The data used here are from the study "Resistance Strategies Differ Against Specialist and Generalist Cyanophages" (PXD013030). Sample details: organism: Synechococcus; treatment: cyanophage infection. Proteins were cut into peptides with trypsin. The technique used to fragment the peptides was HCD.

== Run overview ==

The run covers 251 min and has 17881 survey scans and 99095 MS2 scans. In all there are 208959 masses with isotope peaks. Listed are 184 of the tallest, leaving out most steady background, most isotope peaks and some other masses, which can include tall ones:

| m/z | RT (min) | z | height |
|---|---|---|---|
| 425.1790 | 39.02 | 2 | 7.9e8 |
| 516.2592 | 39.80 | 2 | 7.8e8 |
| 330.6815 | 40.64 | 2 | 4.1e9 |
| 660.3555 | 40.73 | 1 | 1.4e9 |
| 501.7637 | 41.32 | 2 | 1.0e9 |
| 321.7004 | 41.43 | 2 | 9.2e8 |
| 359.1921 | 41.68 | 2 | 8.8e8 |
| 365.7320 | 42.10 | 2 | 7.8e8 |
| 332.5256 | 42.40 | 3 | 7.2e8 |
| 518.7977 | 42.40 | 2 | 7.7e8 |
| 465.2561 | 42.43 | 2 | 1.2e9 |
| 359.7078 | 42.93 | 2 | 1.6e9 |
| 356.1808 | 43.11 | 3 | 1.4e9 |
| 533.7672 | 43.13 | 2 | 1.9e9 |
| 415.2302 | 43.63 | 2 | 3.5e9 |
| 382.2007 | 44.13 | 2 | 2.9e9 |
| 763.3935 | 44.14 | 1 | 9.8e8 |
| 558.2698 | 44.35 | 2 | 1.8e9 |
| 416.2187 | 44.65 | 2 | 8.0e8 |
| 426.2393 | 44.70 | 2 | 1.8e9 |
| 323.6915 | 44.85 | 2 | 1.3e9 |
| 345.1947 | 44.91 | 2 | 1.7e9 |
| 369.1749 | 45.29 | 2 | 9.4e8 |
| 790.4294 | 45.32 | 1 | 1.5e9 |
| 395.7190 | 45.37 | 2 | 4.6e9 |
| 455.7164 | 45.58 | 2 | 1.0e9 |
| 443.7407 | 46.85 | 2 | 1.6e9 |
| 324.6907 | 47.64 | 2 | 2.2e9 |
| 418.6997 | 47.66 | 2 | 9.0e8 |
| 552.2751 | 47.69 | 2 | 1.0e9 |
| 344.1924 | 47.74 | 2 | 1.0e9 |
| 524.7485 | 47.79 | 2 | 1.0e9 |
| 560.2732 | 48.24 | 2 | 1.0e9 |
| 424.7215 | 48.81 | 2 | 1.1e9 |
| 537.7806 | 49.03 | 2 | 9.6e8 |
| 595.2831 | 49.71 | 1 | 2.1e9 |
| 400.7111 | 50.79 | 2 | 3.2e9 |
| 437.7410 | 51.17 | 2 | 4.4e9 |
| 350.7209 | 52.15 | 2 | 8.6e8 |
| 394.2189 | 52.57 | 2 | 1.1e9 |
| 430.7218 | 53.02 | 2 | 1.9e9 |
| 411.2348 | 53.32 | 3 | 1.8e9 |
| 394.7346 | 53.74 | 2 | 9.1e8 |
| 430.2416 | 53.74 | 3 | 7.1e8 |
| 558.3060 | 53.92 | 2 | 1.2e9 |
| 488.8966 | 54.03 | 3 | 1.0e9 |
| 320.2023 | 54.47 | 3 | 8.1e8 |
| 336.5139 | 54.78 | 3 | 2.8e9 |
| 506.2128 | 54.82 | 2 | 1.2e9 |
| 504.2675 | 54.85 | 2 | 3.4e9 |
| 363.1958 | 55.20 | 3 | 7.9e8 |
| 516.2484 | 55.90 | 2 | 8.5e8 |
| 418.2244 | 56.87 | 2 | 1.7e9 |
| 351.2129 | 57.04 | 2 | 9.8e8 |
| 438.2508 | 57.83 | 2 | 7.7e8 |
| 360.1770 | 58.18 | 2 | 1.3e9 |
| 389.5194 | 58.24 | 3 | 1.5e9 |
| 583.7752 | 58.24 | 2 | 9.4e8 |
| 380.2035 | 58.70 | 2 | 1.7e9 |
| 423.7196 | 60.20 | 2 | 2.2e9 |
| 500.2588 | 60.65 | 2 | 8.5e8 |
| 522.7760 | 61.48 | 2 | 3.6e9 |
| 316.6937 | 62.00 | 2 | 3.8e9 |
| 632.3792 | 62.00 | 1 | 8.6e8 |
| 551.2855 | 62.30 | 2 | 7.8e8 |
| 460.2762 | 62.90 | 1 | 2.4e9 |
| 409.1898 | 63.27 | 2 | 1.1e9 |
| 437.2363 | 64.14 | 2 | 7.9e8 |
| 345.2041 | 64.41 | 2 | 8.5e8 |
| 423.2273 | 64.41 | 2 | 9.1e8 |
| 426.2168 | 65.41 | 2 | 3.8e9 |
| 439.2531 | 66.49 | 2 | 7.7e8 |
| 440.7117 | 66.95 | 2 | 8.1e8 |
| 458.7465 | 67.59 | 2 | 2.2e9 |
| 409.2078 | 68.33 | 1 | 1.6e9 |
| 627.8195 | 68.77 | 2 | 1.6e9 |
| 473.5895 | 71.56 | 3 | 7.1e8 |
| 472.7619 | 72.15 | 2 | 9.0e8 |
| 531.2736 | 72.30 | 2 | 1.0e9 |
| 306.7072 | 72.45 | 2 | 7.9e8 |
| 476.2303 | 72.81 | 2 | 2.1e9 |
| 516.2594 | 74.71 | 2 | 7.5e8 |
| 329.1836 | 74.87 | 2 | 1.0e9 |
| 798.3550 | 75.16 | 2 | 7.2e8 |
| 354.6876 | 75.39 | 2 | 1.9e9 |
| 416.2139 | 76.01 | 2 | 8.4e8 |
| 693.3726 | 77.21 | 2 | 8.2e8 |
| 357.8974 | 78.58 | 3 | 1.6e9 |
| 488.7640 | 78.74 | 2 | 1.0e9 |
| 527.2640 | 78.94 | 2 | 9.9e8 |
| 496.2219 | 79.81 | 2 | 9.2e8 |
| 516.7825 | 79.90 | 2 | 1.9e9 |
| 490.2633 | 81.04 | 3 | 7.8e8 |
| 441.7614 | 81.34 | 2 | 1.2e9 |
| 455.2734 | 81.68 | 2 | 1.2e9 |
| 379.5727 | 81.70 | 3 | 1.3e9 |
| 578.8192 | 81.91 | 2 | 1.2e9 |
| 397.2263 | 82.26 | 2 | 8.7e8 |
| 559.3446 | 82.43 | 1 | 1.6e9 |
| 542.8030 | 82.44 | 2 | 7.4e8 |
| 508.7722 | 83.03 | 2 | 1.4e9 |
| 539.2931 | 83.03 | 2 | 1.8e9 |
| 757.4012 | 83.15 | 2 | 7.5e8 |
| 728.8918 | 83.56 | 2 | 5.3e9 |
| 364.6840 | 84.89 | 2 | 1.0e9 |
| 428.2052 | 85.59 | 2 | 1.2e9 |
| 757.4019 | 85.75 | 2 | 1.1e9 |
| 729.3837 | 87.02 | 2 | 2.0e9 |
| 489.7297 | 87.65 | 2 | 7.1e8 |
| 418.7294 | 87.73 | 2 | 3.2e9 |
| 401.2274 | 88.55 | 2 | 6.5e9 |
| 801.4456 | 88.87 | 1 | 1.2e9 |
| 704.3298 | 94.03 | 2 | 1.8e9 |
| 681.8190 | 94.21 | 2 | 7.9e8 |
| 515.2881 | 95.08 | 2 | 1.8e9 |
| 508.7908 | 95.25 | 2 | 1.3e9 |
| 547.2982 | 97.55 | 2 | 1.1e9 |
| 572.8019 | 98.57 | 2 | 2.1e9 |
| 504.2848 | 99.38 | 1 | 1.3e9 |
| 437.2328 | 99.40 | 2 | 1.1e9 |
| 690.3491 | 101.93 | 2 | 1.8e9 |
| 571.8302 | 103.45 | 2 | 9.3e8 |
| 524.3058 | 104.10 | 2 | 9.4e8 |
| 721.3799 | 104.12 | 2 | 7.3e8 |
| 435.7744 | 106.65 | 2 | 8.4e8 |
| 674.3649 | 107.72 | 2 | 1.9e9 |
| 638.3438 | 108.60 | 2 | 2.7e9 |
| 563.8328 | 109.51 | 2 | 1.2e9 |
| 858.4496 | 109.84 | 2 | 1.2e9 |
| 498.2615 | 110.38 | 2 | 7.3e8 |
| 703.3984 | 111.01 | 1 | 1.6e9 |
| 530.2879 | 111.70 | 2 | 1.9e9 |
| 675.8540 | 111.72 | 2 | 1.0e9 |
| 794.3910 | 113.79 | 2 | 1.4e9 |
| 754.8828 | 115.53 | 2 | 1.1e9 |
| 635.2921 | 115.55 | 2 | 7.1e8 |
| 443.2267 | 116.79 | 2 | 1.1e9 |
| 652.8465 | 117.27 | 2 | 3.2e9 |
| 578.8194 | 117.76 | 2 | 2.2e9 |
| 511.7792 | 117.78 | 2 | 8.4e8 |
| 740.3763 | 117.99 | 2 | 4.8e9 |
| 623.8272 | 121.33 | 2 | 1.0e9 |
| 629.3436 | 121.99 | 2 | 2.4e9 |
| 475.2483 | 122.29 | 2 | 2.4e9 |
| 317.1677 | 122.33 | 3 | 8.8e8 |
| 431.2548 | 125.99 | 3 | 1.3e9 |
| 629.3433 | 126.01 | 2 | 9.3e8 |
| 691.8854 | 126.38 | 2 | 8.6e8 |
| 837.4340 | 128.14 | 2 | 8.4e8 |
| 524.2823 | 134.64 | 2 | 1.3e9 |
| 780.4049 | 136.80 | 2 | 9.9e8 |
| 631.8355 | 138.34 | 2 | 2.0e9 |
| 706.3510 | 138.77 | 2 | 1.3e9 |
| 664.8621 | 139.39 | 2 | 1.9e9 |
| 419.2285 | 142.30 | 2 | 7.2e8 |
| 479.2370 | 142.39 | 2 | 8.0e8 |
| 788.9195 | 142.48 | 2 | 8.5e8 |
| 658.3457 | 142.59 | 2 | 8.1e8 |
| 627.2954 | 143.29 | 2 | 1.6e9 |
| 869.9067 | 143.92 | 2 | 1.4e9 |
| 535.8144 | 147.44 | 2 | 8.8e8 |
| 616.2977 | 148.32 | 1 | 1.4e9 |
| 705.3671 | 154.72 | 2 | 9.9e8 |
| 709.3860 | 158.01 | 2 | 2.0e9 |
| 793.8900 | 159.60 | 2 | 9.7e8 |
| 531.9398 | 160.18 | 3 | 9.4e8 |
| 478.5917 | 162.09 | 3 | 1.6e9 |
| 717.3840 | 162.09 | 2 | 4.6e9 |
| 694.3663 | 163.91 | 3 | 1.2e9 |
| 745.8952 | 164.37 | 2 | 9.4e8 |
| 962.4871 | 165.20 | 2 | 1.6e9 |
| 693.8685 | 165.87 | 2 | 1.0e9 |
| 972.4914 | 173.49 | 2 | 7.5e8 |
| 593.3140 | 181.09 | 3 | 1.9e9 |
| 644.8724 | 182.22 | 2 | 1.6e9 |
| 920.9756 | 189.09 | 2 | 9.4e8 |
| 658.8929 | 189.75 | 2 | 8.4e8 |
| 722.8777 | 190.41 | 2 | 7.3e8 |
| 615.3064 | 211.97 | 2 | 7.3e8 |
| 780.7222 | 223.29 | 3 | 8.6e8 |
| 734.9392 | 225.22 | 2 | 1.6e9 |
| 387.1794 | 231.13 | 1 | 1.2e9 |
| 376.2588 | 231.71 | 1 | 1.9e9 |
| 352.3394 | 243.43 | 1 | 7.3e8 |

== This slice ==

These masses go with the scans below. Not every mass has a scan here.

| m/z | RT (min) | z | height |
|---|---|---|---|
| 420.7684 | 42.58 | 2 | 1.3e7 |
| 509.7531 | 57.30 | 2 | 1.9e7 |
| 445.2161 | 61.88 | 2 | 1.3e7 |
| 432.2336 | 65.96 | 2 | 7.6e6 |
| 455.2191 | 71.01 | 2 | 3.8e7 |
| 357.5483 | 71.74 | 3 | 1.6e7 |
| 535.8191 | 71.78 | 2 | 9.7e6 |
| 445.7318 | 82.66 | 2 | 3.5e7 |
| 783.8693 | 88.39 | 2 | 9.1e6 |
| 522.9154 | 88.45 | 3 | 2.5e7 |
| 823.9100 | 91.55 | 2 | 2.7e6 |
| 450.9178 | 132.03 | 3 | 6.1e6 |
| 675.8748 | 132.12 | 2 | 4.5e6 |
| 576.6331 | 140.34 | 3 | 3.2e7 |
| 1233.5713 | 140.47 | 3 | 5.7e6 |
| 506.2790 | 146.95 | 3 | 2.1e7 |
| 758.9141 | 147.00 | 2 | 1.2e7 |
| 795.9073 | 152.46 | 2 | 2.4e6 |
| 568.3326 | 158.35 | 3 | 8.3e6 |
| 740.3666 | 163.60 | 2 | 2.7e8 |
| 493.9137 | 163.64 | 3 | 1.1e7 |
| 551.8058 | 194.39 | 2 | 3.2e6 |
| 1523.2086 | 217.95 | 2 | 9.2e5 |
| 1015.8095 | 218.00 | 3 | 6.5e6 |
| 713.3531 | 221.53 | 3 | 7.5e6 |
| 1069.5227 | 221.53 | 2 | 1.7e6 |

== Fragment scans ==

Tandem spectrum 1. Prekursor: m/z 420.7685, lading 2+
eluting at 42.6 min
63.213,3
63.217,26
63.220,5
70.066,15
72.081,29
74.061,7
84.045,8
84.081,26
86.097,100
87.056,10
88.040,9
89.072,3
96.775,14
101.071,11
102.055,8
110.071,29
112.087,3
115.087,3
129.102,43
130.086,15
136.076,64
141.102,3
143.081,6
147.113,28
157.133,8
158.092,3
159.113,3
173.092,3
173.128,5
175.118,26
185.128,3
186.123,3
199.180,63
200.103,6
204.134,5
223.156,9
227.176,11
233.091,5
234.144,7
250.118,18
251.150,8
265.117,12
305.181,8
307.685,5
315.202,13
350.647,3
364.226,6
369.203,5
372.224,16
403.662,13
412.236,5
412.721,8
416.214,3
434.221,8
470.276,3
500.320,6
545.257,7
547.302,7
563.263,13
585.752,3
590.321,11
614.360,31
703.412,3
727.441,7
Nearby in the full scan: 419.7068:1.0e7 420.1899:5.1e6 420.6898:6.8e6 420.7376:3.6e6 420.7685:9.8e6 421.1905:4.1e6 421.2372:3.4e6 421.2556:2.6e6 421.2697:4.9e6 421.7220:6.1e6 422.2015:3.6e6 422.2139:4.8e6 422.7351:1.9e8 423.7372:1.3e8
Likeliest peptide: LINK(+57.02)PAK (confidence 70%); or something unlisted (confidence 30%)
Marked peaks: 147.113 = y1, 315.202 = y3, 500.320 = y4, 614.360 = y5, 307.685 = y5++, 727.441 = y6, 364.226 = y6++, 227.176 = b2, 129.102 = y1-H2O, 130.086 = y1-NH3, 199.180 = a2, 70.066 = imm(P), 84.081 = imm(K-NH3), 86.097 = imm(L/I), 87.056 = imm(N)

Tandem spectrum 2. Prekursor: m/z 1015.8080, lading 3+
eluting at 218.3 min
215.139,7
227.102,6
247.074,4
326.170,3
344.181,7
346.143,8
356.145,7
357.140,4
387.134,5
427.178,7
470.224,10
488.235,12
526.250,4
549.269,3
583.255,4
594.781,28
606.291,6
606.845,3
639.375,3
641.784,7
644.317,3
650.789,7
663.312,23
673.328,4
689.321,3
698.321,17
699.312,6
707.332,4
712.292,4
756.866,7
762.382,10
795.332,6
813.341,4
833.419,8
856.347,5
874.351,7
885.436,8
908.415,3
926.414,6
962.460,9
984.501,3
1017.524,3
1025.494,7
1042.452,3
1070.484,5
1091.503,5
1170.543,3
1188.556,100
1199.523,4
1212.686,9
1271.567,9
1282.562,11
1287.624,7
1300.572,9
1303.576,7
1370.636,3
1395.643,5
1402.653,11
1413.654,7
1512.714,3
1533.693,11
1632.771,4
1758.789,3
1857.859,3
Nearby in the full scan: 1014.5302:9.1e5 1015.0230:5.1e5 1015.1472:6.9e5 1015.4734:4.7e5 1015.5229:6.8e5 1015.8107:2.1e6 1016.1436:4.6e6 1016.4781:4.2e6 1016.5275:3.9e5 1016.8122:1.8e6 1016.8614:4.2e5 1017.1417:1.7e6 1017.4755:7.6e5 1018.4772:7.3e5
Likeliest peptide: TIDGTPC(+57.02)EPVETLVMDVPEEAVGGC(+57.02)IEK (confidence 99%)
Marked peaks: 549.269 = y4, 606.291 = y5, 663.312 = y6, 762.382 = y7, 833.419 = y8, 962.460 = y9, 1091.503 = y10, 1188.556 = y11, 594.781 = y11++, 1287.624 = y12, 644.317 = y12++, 1402.653 = y13, 1533.693 = y14, 1632.771 = y15, 215.139 = b2, 488.235 = b5, 1070.484 = b10, 1199.523 = b11, 1300.572 = b12, 1413.654 = b13, 1512.714 = b14, 1758.789 = b16, 1857.859 = b17, 1170.543 = y11-H2O, 470.224 = b5-H2O, 856.347 = b8-H2O, 1282.562 = b12-H2O, 1395.643 = b13-H2O, 227.102 = internal-EP, 247.074 = internal-MD, 326.170 = internal-EPV, 344.181 = internal-ETL, 346.143 = internal-VMD, 356.145 = internal-PEE, 387.134 = internal-PC(+57.02)E, 526.250 = internal-PEEAV, 583.255 = internal-PC(+57.02)EPV, 639.375 = internal-PVETLV, 712.292 = internal-PC(+57.02)EPVE

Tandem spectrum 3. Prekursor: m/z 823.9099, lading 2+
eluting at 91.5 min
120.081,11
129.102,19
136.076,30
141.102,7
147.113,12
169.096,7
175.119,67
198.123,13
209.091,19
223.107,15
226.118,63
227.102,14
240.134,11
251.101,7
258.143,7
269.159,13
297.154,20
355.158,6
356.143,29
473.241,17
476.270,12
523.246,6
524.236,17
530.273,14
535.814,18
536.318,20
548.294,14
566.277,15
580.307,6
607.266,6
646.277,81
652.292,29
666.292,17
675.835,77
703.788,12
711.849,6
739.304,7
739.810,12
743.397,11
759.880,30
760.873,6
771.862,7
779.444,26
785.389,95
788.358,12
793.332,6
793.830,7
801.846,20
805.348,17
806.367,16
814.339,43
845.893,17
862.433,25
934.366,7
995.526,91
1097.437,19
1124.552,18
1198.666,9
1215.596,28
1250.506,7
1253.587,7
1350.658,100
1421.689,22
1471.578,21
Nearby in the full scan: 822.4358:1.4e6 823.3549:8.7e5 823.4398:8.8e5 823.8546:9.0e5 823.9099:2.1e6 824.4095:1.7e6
Likeliest peptide: (+57.02)-APAPEEPIPSQGPSGR (confidence 80%); or something unlisted (confidence 20%)
Marked peaks: 175.119 = y1, 473.241 = y5, 785.389 = y8, 995.526 = y10, 1124.552 = y11, 1350.658 = y13, 675.835 = y13++, 1421.689 = y14, 759.880 = y15++, 226.118 = b2, 297.154 = b3, 523.246 = b5, 652.292 = b6, 862.433 = b8, 198.123 = a2, 269.159 = a3, 141.102 = internal-PA-CO, 169.096 = internal-PA, 209.091 = internal-PE-H2O, 227.102 = internal-PE, 356.143 = internal-PEE, 524.236 = internal-PAPEE, 566.277 = internal-PEEPI, 580.307 = internal-PIPSQG

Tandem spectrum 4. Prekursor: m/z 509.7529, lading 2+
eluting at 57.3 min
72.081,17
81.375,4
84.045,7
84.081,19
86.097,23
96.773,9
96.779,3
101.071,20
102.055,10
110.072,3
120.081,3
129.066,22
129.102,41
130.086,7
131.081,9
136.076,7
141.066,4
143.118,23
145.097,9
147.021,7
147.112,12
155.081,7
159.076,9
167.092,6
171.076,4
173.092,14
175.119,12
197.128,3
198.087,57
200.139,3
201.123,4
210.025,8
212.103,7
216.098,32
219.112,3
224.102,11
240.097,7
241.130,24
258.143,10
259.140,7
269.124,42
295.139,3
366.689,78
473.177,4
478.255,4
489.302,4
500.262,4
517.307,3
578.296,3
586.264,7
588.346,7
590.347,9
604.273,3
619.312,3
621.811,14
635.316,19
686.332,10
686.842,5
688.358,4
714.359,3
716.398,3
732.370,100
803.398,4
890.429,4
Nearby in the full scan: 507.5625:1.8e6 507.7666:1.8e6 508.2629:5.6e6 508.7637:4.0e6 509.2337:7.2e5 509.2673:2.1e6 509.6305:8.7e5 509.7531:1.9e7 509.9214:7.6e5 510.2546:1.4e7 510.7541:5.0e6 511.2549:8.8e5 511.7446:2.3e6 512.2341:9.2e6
Likeliest peptide: GASAPGGTC(+57.02)LK (confidence 99%)
Marked peaks: 147.112 = y1, 578.296 = y5, 635.316 = y6, 732.370 = y7, 366.689 = y7++, 129.066 = b2, 216.098 = b3, 129.102 = y1-H2O, 130.086 = y1-NH3, 714.359 = y7-H2O, 198.087 = b3-H2O, 269.124 = b4-H2O, 101.071 = a2, 131.081 = internal-AS-CO, 141.066 = internal-AS-H2O, 155.081 = internal-PG, 159.076 = internal-AS, 212.103 = internal-PGG, 473.177 = internal-PGGTC(+57.02), 586.264 = internal-PGGTC(+57.02)L, 84.081 = imm(K-NH3), 86.097 = imm(L/I)

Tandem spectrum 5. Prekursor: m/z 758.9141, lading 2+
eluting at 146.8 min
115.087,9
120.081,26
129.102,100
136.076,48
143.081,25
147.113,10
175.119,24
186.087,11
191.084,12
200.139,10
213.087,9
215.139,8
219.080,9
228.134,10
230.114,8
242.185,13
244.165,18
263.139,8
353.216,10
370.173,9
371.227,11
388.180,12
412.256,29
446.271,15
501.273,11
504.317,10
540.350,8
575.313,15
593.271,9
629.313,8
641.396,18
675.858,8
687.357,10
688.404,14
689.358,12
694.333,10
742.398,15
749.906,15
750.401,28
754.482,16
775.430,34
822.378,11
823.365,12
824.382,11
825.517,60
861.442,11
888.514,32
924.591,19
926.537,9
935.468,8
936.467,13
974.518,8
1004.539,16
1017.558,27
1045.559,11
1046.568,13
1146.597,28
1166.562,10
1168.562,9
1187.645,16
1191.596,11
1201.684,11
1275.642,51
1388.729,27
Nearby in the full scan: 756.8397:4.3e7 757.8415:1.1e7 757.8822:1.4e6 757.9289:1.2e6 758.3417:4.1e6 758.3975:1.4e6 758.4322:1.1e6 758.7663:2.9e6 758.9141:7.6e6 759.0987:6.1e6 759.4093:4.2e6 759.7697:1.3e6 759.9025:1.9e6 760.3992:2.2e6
Likeliest peptide: KLEEELSLESIAR (confidence 99%)
Marked peaks: 175.119 = y1, 446.271 = y4, 575.313 = y5, 688.404 = y6, 775.430 = y7, 888.514 = y8, 1017.558 = y9, 1146.597 = y10, 1275.642 = y11, 1388.729 = y12, 242.185 = b2, 371.227 = b3, 629.313 = b5, 742.398 = b6, 353.216 = b3-H2O, 749.906 = precursor-H2O++, 750.401 = precursor-NH3++

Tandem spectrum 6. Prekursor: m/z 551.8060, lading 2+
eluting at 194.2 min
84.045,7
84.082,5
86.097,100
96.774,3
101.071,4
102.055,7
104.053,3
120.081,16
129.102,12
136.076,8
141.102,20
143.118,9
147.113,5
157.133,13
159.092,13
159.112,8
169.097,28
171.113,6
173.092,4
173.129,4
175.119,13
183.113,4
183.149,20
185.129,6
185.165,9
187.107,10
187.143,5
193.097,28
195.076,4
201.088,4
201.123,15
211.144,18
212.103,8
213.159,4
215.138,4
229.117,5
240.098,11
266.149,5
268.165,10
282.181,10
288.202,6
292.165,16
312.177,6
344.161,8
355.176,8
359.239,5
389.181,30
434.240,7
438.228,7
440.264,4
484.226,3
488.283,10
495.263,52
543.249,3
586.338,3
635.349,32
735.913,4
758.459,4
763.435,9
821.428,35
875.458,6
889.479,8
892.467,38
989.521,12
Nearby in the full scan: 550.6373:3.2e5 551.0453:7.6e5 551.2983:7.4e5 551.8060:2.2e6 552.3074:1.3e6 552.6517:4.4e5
Likeliest peptide: LPAWFELAR (confidence 99%)
Marked peaks: 175.119 = y1, 359.239 = y3, 488.283 = y4, 635.349 = y5, 821.428 = y6, 892.467 = y7, 989.521 = y8, 495.263 = y8++, 211.144 = b2, 282.181 = b3, 438.228 = y7-NH3++, 183.149 = a2, 141.102 = internal-PA-CO, 157.133 = internal-LA-CO, 169.097 = internal-PA, 185.129 = internal-LA, 355.176 = internal-PAW, 84.045 = imm(E-H2O), 86.097 = imm(L/I), 102.055 = imm(E), 120.081 = imm(F), 159.092 = imm(W)

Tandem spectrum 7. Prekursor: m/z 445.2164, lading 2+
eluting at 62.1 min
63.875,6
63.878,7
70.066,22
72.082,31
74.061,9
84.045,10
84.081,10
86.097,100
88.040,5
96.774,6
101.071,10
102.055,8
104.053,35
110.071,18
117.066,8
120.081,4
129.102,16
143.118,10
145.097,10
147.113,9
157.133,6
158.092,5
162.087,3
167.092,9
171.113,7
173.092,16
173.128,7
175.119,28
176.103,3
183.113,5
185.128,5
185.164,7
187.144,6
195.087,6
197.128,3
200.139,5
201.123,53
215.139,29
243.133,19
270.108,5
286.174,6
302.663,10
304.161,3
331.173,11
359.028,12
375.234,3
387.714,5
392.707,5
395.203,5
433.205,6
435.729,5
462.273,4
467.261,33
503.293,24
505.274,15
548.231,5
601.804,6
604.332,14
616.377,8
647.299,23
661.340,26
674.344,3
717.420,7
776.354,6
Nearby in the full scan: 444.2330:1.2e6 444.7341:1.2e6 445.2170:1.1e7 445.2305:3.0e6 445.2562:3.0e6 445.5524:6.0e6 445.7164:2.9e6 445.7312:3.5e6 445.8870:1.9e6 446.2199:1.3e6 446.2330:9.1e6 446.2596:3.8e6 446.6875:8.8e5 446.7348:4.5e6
Likeliest peptide: LEVDEER (confidence 95%)
Marked peaks: 175.119 = y1, 304.161 = y2, 433.205 = y3, 548.231 = y4, 647.299 = y5, 243.133 = b2, 158.092 = y1-NH3, 215.139 = a2, 72.082 = imm(V), 84.045 = imm(E-H2O), 86.097 = imm(L/I), 88.040 = imm(D), 102.055 = imm(E)

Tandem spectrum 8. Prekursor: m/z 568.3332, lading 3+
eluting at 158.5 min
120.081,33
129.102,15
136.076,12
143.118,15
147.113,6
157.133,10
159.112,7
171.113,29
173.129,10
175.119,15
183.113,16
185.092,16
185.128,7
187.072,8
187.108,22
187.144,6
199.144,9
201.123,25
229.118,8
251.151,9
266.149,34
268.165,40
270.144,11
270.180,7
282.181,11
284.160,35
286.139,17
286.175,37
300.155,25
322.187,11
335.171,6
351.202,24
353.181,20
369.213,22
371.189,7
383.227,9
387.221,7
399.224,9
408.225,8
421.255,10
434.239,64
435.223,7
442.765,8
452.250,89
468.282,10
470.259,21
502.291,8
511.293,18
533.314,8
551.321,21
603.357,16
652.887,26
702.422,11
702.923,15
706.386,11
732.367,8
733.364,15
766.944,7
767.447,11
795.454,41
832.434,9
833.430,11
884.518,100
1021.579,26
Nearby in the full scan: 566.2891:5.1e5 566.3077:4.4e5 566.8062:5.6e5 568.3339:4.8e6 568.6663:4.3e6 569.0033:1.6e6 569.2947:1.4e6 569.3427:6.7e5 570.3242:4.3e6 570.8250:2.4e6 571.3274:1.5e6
Likeliest peptide: IGEVVALHPLETVAVR (confidence 99%)
Marked peaks: 175.119 = y1, 884.518 = y8, 442.765 = y8++, 1021.579 = y9, 511.293 = y9++, 603.357 = y11++, 652.887 = y12++, 702.422 = y13++, 766.944 = y14++, 795.454 = y15++, 171.113 = b2, 300.155 = b3, 399.224 = b4, 502.291 = y9-H2O++, 551.321 = b6-H2O, 143.118 = a2, 270.180 = internal-VVA, 286.139 = internal-GEV, 322.187 = internal-ALH, 421.255 = internal-VALH, 702.923 = y13++ 13C, 767.447 = y14++ 13C

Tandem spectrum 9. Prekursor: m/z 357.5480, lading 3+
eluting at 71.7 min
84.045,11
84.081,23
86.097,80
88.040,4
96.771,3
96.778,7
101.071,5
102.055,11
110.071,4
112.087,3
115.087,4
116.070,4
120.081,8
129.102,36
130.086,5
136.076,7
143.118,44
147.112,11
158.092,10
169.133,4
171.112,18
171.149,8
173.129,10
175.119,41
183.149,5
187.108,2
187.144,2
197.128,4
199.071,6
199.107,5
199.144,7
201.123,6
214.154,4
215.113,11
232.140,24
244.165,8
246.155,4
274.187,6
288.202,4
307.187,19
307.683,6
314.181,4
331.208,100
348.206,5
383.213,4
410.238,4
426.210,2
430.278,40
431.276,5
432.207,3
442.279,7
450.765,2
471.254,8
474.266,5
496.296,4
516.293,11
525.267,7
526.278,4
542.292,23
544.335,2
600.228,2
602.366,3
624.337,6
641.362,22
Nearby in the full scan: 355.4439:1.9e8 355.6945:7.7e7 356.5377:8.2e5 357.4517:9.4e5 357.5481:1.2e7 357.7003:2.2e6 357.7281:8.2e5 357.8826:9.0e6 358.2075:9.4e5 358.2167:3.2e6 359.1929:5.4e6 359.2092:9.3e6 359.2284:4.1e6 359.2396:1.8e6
Likeliest peptide: GLKENVVVGR (confidence 99%)
Marked peaks: 175.119 = y1, 232.140 = y2, 331.208 = y3, 430.278 = y4, 450.765 = y8++, 171.112 = b2, 542.292 = b5, 641.362 = b6, 158.092 = y1-NH3, 215.113 = y2-NH3, 314.181 = y3-NH3, 410.238 = b4-H2O, 525.267 = b5-NH3, 624.337 = b6-NH3, 143.118 = a2, 171.149 = internal-VV-CO, 199.144 = internal-VV, 471.254 = internal-KENV, 84.045 = imm(E-H2O), 84.081 = imm(K-NH3), 86.097 = imm(L/I), 102.055 = imm(E), 112.087 = imm(R-NH3)

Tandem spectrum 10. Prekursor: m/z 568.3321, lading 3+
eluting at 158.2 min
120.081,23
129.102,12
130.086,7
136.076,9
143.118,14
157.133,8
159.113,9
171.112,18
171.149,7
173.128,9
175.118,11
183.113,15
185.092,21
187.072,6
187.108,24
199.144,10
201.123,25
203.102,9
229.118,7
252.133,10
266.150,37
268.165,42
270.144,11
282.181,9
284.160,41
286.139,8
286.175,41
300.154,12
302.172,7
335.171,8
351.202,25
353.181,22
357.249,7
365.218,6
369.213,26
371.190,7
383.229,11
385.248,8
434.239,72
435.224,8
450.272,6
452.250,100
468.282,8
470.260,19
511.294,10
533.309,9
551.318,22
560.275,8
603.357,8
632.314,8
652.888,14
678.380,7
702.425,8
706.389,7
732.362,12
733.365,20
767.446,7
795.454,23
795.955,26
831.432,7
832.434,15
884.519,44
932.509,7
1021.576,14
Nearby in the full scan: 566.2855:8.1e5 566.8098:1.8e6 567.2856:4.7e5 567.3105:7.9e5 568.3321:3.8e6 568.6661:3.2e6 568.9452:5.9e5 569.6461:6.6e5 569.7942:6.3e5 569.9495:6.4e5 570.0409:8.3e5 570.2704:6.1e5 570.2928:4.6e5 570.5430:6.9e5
Same precursor as scan 8 and at about the same time. Shared peaks include that scan's y1, y8, y9, y9++, y11++, y12++, y13++ and y15++.
Likeliest peptide: IGEVVALHPLETVAVR (confidence 99%)
Marked peaks: 175.118 = y1, 884.519 = y8, 1021.576 = y9, 511.294 = y9++, 603.357 = y11++, 652.888 = y12++, 702.425 = y13++, 795.454 = y15++, 171.112 = b2, 300.154 = b3, 551.318 = b6-H2O, 143.118 = a2, 795.955 = y15++ 13C

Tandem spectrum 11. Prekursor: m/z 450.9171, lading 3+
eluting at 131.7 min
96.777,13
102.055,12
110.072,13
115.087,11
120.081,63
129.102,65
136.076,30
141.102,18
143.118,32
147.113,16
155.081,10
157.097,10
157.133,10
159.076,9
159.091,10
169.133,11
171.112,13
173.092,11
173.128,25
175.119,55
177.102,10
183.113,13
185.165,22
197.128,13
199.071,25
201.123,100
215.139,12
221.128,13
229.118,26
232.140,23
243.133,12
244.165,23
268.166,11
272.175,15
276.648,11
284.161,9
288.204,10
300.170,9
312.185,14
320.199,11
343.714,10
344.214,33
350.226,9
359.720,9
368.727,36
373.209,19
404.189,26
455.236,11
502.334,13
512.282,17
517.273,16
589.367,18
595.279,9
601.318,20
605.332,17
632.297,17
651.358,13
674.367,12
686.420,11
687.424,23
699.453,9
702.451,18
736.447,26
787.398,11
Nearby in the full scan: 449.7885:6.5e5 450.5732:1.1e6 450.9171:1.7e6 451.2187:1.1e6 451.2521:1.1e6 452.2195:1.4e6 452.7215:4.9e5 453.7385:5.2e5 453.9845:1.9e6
Likeliest peptide: DLVTADPHTLIR (confidence 99%)
Marked peaks: 175.119 = y1, 288.204 = y2, 502.334 = y4, 320.199 = y5++, 736.447 = y6, 368.727 = y6++, 512.282 = y9++, 229.118 = b2, 359.720 = y6-H2O++, 201.123 = a2, 110.072 = imm(H)

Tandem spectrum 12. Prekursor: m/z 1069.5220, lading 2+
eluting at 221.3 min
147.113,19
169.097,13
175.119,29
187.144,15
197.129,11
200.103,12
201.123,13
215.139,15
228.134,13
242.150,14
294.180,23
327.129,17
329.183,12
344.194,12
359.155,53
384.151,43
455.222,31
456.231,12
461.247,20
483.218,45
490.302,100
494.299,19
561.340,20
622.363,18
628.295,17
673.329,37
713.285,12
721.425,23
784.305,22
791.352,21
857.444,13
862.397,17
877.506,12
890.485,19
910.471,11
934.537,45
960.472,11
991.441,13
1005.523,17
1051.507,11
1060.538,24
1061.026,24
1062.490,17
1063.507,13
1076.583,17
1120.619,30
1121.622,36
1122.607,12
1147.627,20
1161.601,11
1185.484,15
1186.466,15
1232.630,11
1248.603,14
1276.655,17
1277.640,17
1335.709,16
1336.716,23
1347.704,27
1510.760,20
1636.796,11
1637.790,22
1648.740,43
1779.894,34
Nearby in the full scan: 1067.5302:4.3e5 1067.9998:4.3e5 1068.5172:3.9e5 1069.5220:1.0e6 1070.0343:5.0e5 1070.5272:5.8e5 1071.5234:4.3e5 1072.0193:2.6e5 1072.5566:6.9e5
Likeliest peptide: KDDPTAYAEAWESLAPFVK (confidence 99%)
Marked peaks: 147.113 = y1, 490.302 = y4, 561.340 = y5, 890.485 = y8, 1076.583 = y9, 1147.627 = y10, 1276.655 = y11, 1347.704 = y12, 1510.760 = y13, 1779.894 = y16, 359.155 = b3, 628.295 = b6, 791.352 = b7, 862.397 = b8, 991.441 = b9, 1062.490 = b10, 1648.740 = b15, 1060.538 = precursor-H2O++, 1061.026 = precursor-NH3++

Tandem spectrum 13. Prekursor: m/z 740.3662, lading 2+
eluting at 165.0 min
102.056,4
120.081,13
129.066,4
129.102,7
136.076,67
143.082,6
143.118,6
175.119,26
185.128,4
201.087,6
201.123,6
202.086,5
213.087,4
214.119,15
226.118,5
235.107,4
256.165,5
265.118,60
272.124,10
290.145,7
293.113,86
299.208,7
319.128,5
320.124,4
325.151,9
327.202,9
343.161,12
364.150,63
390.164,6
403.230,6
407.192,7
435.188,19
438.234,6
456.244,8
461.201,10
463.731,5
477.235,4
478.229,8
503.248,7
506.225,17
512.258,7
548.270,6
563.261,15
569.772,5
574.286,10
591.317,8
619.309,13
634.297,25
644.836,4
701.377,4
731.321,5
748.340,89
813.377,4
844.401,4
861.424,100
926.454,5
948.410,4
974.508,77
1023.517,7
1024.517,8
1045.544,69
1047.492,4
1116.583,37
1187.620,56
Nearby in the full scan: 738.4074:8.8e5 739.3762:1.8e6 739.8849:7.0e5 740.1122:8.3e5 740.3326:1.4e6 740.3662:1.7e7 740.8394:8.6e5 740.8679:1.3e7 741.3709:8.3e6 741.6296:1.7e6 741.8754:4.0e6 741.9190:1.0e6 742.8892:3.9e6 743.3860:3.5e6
Likeliest peptide: YEAAALLNAC(+57.02)LDR (confidence 99%)
Marked peaks: 175.119 = y1, 290.145 = y2, 403.230 = y3, 563.261 = y4, 634.297 = y5, 748.340 = y6, 861.424 = y7, 974.508 = y8, 1045.544 = y9, 1116.583 = y10, 1187.620 = y11, 293.113 = b2, 364.150 = b3, 435.188 = b4, 506.225 = b5, 619.309 = b6, 731.321 = y6-NH3, 844.401 = y7-NH3, 265.118 = a2, 407.192 = a4, 478.229 = a5, 591.317 = a6, 143.082 = internal-AA, 185.128 = internal-AL, 201.087 = internal-EA, 214.119 = internal-AAA, 256.165 = internal-AAL, 272.124 = internal-EAA, 327.202 = internal-AAAL, 343.161 = internal-EAAA, 102.056 = imm(E), 136.076 = imm(Y)

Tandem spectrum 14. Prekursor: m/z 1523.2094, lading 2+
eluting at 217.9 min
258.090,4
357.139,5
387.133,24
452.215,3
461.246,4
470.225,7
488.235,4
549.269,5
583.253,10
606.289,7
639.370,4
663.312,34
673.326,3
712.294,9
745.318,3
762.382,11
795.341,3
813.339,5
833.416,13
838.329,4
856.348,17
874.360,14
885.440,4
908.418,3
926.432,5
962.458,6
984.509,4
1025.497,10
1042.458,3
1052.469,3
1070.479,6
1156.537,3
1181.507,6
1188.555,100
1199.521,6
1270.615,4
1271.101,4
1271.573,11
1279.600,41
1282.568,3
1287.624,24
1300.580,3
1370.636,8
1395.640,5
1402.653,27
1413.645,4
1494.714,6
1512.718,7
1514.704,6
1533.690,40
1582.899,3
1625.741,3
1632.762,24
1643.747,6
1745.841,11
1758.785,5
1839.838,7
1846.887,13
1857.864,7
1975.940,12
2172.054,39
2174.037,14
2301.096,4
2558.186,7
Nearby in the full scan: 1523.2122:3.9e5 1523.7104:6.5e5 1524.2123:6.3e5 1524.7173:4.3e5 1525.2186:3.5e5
The same neutral mass as scan 2, in a different charge state and at about the same time. Recurring here: that scan's y7, y8, y9, y11, y12, y13, y14 and y15.
Likeliest peptide: TIDGTPC(+57.02)EPVETLVMDVPEEAVGGC(+57.02)IEK (confidence 99%)
Marked peaks: 549.269 = y4, 606.289 = y5, 663.312 = y6, 762.382 = y7, 833.416 = y8, 962.458 = y9, 1188.555 = y11, 1287.624 = y12, 1402.653 = y13, 1533.690 = y14, 1632.762 = y15, 1745.841 = y16, 1846.887 = y17, 1975.940 = y18, 2172.054 = y20, 2301.096 = y21, 2558.186 = y23, 1279.600 = y23++, 488.235 = b5, 745.318 = b7, 874.360 = b8, 1070.479 = b10, 1199.521 = b11, 1300.580 = b12, 1413.645 = b13, 1512.718 = b14, 1643.747 = b15, 1758.785 = b16, 1857.864 = b17, 470.225 = b5-H2O, 856.348 = b8-H2O, 1052.469 = b10-H2O, 1181.507 = b11-H2O, 1282.568 = b12-H2O, 1395.640 = b13-H2O, 1494.714 = b14-H2O, 1625.741 = b15-H2O, 1839.838 = b17-H2O, 1514.704 = precursor-NH3++, 258.090 = internal-PC(+57.02), 387.133 = internal-PC(+57.02)E, 583.253 = internal-PC(+57.02)EPV, 639.370 = internal-PVETLV, 712.294 = internal-PC(+57.02)EPVE

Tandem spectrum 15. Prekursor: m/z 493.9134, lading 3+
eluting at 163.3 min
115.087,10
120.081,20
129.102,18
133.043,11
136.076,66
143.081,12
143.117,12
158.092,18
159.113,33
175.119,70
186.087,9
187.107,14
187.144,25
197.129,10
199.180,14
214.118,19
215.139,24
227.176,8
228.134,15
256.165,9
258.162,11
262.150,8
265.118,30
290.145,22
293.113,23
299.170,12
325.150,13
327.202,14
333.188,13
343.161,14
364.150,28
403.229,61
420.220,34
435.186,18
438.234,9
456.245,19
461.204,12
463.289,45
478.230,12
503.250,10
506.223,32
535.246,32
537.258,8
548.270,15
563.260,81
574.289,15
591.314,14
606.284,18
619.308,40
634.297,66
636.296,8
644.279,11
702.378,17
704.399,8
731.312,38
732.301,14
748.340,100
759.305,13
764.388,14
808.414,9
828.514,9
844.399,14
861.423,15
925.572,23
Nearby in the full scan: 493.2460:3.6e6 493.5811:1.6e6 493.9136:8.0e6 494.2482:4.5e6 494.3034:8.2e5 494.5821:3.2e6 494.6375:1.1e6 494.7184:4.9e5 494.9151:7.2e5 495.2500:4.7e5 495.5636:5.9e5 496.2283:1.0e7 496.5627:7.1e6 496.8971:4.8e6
Same neutral mass as scan 13, in a different charge state, but 2 min earlier. Recurring here: that scan's b6, y1, y2, y3, y4, y5, y6 and y7.
Likeliest peptide: YEAAALLNAC(+57.02)LDR (confidence 99%)
Marked peaks: 175.119 = y1, 290.145 = y2, 403.229 = y3, 563.260 = y4, 634.297 = y5, 748.340 = y6, 861.423 = y7, 293.113 = b2, 364.150 = b3, 435.186 = b4, 506.223 = b5, 619.308 = b6, 158.092 = y1-NH3, 731.312 = y6-NH3, 844.399 = y7-NH3, 265.118 = a2, 478.230 = a5, 591.314 = a6, 115.087 = internal-AA-CO, 143.081 = internal-AA, 186.087 = internal-NA, 199.180 = internal-LL-CO, 214.118 = internal-AAA, 227.176 = internal-LL, 228.134 = internal-LN, 256.165 = internal-AAL, 299.170 = internal-LNA, 327.202 = internal-AAAL, 343.161 = internal-EAAA, 133.043 = imm(C(cam)), 136.076 = imm(Y)

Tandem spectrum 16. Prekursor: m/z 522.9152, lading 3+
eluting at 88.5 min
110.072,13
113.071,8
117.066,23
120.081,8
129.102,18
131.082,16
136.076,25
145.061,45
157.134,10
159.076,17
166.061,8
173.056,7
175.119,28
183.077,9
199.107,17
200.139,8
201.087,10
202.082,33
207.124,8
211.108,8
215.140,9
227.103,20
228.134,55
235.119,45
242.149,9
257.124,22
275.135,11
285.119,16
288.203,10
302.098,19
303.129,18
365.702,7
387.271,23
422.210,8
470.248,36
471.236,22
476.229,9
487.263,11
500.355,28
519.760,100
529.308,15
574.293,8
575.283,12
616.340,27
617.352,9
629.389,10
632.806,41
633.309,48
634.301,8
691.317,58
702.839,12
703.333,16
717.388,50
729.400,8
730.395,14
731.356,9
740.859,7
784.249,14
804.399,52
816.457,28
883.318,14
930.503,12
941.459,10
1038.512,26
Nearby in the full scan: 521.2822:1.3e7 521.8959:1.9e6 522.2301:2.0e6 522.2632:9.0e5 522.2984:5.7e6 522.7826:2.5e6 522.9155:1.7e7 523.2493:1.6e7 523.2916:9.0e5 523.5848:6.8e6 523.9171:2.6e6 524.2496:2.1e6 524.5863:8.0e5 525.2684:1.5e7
Likeliest peptide: SGGTPEPHLGMEQAR (confidence 99%)
Marked peaks: 175.119 = y1, 634.301 = y5, 691.317 = y6, 804.399 = y7, 941.459 = y8, 471.236 = y8++, 1038.512 = y9, 519.760 = y9++, 632.806 = y11++, 145.061 = b2, 202.082 = b3, 303.129 = b4, 702.839 = y13-H2O++, 703.333 = y13-NH3++, 285.119 = b4-H2O, 117.066 = a2, 275.135 = a4, 131.082 = internal-GT-CO, 159.076 = internal-GT, 199.107 = internal-TP, 207.124 = internal-PH-CO, 227.103 = internal-PE, 235.119 = internal-PH, 574.293 = internal-PEPHL, 110.072 = imm(H), 633.309 = y11++ 13C

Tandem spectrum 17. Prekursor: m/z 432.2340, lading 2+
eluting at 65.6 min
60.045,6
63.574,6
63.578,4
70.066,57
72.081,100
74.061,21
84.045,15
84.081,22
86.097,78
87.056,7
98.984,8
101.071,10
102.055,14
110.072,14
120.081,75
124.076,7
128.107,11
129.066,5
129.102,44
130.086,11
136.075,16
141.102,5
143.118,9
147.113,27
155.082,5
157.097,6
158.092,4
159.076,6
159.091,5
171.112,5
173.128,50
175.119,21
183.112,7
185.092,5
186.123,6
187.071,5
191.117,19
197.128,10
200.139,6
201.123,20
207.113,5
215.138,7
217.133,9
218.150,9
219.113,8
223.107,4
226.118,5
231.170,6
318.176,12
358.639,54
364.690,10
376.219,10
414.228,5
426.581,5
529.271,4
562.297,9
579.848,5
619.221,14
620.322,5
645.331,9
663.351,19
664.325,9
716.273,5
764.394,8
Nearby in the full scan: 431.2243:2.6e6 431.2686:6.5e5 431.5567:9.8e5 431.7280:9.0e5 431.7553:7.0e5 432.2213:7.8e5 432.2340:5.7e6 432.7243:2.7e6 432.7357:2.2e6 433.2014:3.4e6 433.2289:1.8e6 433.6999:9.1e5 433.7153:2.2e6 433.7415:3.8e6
Likeliest peptide: VTTWGTAK (confidence 99%)
Marked peaks: 147.113 = y1, 218.150 = y2, 376.219 = y4, 562.297 = y5, 663.351 = y6, 764.394 = y7, 201.123 = b2, 129.102 = y1-H2O, 130.086 = y1-NH3, 200.139 = y2-H2O, 645.331 = y6-H2O, 183.112 = b2-H2O, 173.128 = a2, 72.081 = imm(V), 74.061 = imm(T), 84.081 = imm(K-NH3), 159.091 = imm(W)

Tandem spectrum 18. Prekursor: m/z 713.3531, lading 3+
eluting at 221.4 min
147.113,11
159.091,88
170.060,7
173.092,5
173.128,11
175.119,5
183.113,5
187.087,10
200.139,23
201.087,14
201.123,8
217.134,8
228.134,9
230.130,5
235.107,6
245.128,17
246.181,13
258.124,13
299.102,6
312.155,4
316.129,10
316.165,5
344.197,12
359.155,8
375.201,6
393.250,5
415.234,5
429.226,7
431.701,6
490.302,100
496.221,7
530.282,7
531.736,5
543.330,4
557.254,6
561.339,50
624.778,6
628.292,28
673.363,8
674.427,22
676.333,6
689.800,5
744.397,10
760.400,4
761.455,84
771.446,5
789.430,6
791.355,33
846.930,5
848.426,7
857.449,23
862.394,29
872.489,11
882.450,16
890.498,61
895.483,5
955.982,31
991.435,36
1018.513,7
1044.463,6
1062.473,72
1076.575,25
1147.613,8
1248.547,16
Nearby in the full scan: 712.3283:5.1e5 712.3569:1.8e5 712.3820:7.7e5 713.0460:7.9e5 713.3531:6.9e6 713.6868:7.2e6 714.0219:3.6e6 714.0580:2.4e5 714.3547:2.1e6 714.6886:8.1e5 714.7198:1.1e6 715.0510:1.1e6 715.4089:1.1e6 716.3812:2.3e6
The same neutral mass as scan 12, in a different charge state and at about the same time. Recurring here: scan 12's b9, b10, y1, y4, y5, y8, y9 and y10.
Likeliest peptide: KDDPTAYAEAWESLAPFVK (confidence 99%)
Marked peaks: 147.113 = y1, 246.181 = y2, 393.250 = y3, 490.302 = y4, 561.339 = y5, 674.427 = y6, 761.455 = y7, 890.498 = y8, 1076.575 = y9, 1147.613 = y10, 359.155 = b3, 557.254 = b5, 628.292 = b6, 791.355 = b7, 862.394 = b8, 431.701 = b8++, 991.435 = b9, 496.221 = b9++, 1062.473 = b10, 531.736 = b10++, 1248.547 = b11, 624.778 = b11++, 872.489 = y8-H2O, 530.282 = y9-NH3++, 1044.463 = b10-H2O, 173.092 = internal-TA, 173.128 = internal-SL-CO, 183.113 = internal-SL-H2O, 201.087 = internal-AE, 201.123 = internal-SL, 217.134 = internal-PF-CO, 230.130 = internal-AW-CO, 235.107 = internal-AY, 245.128 = internal-PF, 258.124 = internal-AW, 316.129 = internal-WE, 316.165 = internal-APF, 344.197 = internal-PFV, 415.234 = internal-APFV, 159.091 = imm(W)

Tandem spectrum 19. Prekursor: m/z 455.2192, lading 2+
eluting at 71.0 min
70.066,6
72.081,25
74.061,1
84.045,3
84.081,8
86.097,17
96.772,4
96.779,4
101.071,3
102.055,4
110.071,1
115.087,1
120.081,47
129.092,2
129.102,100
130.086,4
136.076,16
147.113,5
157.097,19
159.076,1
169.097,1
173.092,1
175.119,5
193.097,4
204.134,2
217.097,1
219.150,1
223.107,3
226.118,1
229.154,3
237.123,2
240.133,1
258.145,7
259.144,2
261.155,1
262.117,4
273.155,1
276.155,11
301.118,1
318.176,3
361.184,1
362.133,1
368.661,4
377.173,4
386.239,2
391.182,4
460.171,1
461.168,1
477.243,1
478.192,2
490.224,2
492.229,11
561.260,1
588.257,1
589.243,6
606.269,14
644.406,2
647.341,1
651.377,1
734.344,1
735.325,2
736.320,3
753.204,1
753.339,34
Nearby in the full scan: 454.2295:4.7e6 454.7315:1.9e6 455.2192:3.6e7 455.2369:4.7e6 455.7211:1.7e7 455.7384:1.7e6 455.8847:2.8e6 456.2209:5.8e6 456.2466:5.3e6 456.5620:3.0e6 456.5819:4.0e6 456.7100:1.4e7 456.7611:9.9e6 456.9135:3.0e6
Likeliest peptide: GVFNTDEK (confidence 99%)
Marked peaks: 147.113 = y1, 276.155 = y2, 391.182 = y3, 492.229 = y4, 606.269 = y5, 753.339 = y6, 377.173 = y6++, 157.097 = b2, 130.086 = y1-NH3, 258.145 = y2-H2O, 588.257 = y5-H2O, 589.243 = y5-NH3, 735.325 = y6-H2O, 736.320 = y6-NH3, 368.661 = y6-NH3++, 129.102 = a2, 262.117 = internal-FN, 361.184 = internal-VFN, 478.192 = internal-FNTD, 72.081 = imm(V), 74.061 = imm(T), 84.045 = imm(E-H2O), 84.081 = imm(K-NH3), 102.055 = imm(E), 120.081 = imm(F)

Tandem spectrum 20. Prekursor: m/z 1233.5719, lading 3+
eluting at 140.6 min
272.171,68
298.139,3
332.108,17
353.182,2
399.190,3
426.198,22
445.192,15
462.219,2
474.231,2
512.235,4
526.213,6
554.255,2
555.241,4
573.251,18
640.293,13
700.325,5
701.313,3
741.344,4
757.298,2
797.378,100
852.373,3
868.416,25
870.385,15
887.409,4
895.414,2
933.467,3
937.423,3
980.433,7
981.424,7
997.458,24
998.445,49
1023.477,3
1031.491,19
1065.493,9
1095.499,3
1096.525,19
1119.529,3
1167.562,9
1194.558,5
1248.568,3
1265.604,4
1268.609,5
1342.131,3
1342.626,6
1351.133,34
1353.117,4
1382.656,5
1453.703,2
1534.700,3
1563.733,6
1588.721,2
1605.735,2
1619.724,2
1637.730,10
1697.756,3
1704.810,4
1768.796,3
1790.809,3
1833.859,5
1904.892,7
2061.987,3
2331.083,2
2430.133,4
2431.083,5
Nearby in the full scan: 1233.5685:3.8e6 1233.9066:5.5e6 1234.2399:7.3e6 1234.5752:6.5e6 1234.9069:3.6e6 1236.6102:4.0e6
Likeliest peptide: SDELQPAEQPPTTDQPPVADEANTAVEAPPESDPR (confidence 99%)
Marked peaks: 272.171 = y2, 474.231 = y4, 700.325 = y6, 797.378 = y7, 399.190 = y7++, 868.416 = y8, 997.458 = y9, 1096.525 = y10, 1167.562 = y11, 1268.609 = y12, 1382.656 = y13, 1453.703 = y14, 1697.756 = y16, 1768.796 = y17, 2061.987 = y20, 1031.491 = y20++, 1351.133 = y26++, 1563.733 = y30++, 332.108 = b3, 445.192 = b4, 573.251 = b5, 741.344 = b7, 870.385 = b8, 998.445 = b9, 1095.499 = b10, 1637.730 = b15, 2431.083 = b23, 426.198 = y8-NH3++, 1194.558 = y23-H2O++, 1342.131 = y26-H2O++, 1342.626 = y26-NH3++, 555.241 = b5-H2O, 852.373 = b8-H2O, 980.433 = b9-H2O, 981.424 = b9-NH3, 1619.724 = b15-H2O, 298.139 = internal-PAE, 512.235 = internal-PPTTD, 526.213 = internal-PPESD, 640.293 = internal-PPTTDQ

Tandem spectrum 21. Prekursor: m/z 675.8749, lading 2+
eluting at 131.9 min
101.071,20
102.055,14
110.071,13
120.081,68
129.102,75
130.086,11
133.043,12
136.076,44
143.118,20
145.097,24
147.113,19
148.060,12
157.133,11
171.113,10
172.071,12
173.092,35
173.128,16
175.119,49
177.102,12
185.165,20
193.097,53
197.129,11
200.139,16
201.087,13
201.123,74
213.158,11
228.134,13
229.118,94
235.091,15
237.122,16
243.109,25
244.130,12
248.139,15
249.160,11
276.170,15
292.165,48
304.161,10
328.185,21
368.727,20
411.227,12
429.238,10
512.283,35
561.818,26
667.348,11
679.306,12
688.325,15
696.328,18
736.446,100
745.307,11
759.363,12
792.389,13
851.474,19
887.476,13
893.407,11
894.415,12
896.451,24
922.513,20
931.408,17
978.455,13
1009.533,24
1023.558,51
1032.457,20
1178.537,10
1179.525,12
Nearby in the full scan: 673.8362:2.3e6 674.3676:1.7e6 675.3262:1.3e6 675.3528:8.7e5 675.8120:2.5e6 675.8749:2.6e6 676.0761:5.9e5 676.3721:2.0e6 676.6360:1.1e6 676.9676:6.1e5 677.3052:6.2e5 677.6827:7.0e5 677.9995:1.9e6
The same neutral mass as scan 11, at another charge and at about the same time. Shared peaks include scan 11's b2, y1, y6, y6++ and y9++.
Likeliest peptide: DLVTADPHTLIR (confidence 99%)
Marked peaks: 175.119 = y1, 736.446 = y6, 368.727 = y6++, 851.474 = y7, 922.513 = y8, 1023.558 = y9, 512.283 = y9++, 561.818 = y10++, 229.118 = b2, 328.185 = b3, 429.238 = b4, 411.227 = b4-H2O, 201.123 = a2, 110.071 = imm(H)

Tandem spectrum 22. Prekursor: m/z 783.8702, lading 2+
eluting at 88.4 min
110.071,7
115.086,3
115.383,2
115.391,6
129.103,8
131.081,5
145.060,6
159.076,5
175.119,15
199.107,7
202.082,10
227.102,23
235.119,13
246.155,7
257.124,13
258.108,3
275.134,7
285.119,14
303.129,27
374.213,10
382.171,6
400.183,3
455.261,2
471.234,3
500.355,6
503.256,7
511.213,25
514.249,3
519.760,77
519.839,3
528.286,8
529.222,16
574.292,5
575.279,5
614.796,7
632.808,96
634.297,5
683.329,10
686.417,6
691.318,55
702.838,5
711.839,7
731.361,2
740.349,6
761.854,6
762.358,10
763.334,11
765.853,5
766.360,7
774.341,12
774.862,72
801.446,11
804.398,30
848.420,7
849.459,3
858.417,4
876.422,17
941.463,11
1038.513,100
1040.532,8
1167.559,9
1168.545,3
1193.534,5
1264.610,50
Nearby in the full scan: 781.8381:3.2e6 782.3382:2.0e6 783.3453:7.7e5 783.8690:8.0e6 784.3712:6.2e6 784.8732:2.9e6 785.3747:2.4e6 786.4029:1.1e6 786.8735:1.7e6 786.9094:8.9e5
Same neutral mass as scan 16, in a different charge state and at about the same time. Recurring here: that scan's y5, y6, y7, y8, y8++, y9, y9++ and y11++.
Likeliest peptide: SGGTPEPHLGMEQAR (confidence 99%)
Marked peaks: 175.119 = y1, 246.155 = y2, 374.213 = y3, 503.256 = y4, 634.297 = y5, 691.318 = y6, 804.398 = y7, 941.463 = y8, 471.234 = y8++, 1038.513 = y9, 519.760 = y9++, 1167.559 = y10, 1264.610 = y11, 632.808 = y11++, 683.329 = y12++, 711.839 = y13++, 740.349 = y14++, 145.060 = b2, 202.082 = b3, 303.129 = b4, 400.183 = b5, 529.222 = b6, 763.334 = b8, 382.171 = b8++, 876.422 = b9, 1193.534 = b12, 575.279 = y10-H2O++, 702.838 = y13-H2O++, 285.119 = b4-H2O, 511.213 = b6-H2O, 858.417 = b9-H2O, 275.134 = a4, 848.420 = a9, 774.862 = precursor-H2O++, 131.081 = internal-GT-CO, 159.076 = internal-GT, 199.107 = internal-TP, 227.102 = internal-PE, 235.119 = internal-PH, 258.108 = internal-EQ, 110.071 = imm(H)

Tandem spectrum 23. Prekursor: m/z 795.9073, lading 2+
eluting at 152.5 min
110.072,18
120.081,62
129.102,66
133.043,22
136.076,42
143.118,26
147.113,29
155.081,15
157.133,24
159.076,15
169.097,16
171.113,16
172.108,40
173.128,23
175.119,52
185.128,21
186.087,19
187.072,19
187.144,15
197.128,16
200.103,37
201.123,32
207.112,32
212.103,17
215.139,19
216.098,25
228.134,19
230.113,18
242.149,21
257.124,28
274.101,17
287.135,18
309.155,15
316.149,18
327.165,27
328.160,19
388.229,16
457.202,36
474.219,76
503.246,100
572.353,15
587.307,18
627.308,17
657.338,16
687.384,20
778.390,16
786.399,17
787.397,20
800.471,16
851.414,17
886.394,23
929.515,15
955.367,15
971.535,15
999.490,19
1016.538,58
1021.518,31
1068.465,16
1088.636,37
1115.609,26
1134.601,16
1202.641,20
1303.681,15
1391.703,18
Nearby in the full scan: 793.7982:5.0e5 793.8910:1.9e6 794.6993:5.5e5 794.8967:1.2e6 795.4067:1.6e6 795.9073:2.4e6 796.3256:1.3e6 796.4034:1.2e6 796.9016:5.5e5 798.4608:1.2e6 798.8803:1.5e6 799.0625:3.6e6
Likeliest peptide: (+57.02)-AAGAELGITYLPDDK (confidence 75%); or something unlisted (confidence 25%)
Marked peaks: 147.113 = y1, 474.219 = y4, 587.307 = y5, 851.414 = y7, 1021.518 = y9, 1134.601 = y10, 1391.703 = y13, 200.103 = b2, 257.124 = b3, 328.160 = b4, 457.202 = b5, 627.308 = b7, 129.102 = y1-H2O, 172.108 = a2, 787.397 = precursor-NH3++, 136.076 = imm(Y)

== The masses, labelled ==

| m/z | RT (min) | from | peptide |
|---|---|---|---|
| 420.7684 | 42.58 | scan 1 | LINK(+57.02)PAK (uncertain) |
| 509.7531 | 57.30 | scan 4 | GASAPGGTC(+57.02)LK |
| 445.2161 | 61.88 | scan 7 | LEVDEER |
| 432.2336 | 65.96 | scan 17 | VTTWGTAK |
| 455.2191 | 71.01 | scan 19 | GVFNTDEK |
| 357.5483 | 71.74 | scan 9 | GLKENVVVGR |
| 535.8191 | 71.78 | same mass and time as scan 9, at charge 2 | GLKENVVVGR |
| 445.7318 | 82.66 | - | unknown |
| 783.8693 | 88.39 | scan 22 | SGGTPEPHLGMEQAR |
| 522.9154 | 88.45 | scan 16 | SGGTPEPHLGMEQAR |
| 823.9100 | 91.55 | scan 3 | (+57.02)-APAPEEPIPSQGPSGR (uncertain) |
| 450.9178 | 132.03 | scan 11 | DLVTADPHTLIR |
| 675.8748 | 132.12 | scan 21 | DLVTADPHTLIR |
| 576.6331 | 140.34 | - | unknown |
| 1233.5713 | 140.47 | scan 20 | SDELQPAEQPPTTDQPPVADEANTAVEAPPESDPR |
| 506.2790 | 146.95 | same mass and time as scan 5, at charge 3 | KLEEELSLESIAR |
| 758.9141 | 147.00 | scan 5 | KLEEELSLESIAR |
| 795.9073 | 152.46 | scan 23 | (+57.02)-AAGAELGITYLPDDK (uncertain) |
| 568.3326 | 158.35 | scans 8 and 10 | IGEVVALHPLETVAVR |
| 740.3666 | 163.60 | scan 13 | YEAAALLNAC(+57.02)LDR |
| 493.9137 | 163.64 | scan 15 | YEAAALLNAC(+57.02)LDR |
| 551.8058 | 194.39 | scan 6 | LPAWFELAR |
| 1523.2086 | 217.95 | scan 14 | TIDGTPC(+57.02)EPVETLVMDVPEEAVGGC(+57.02)IEK |
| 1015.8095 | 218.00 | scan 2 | TIDGTPC(+57.02)EPVETLVMDVPEEAVGGC(+57.02)IEK |
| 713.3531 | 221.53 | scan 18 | KDDPTAYAEAWESLAPFVK |
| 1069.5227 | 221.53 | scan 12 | KDDPTAYAEAWESLAPFVK |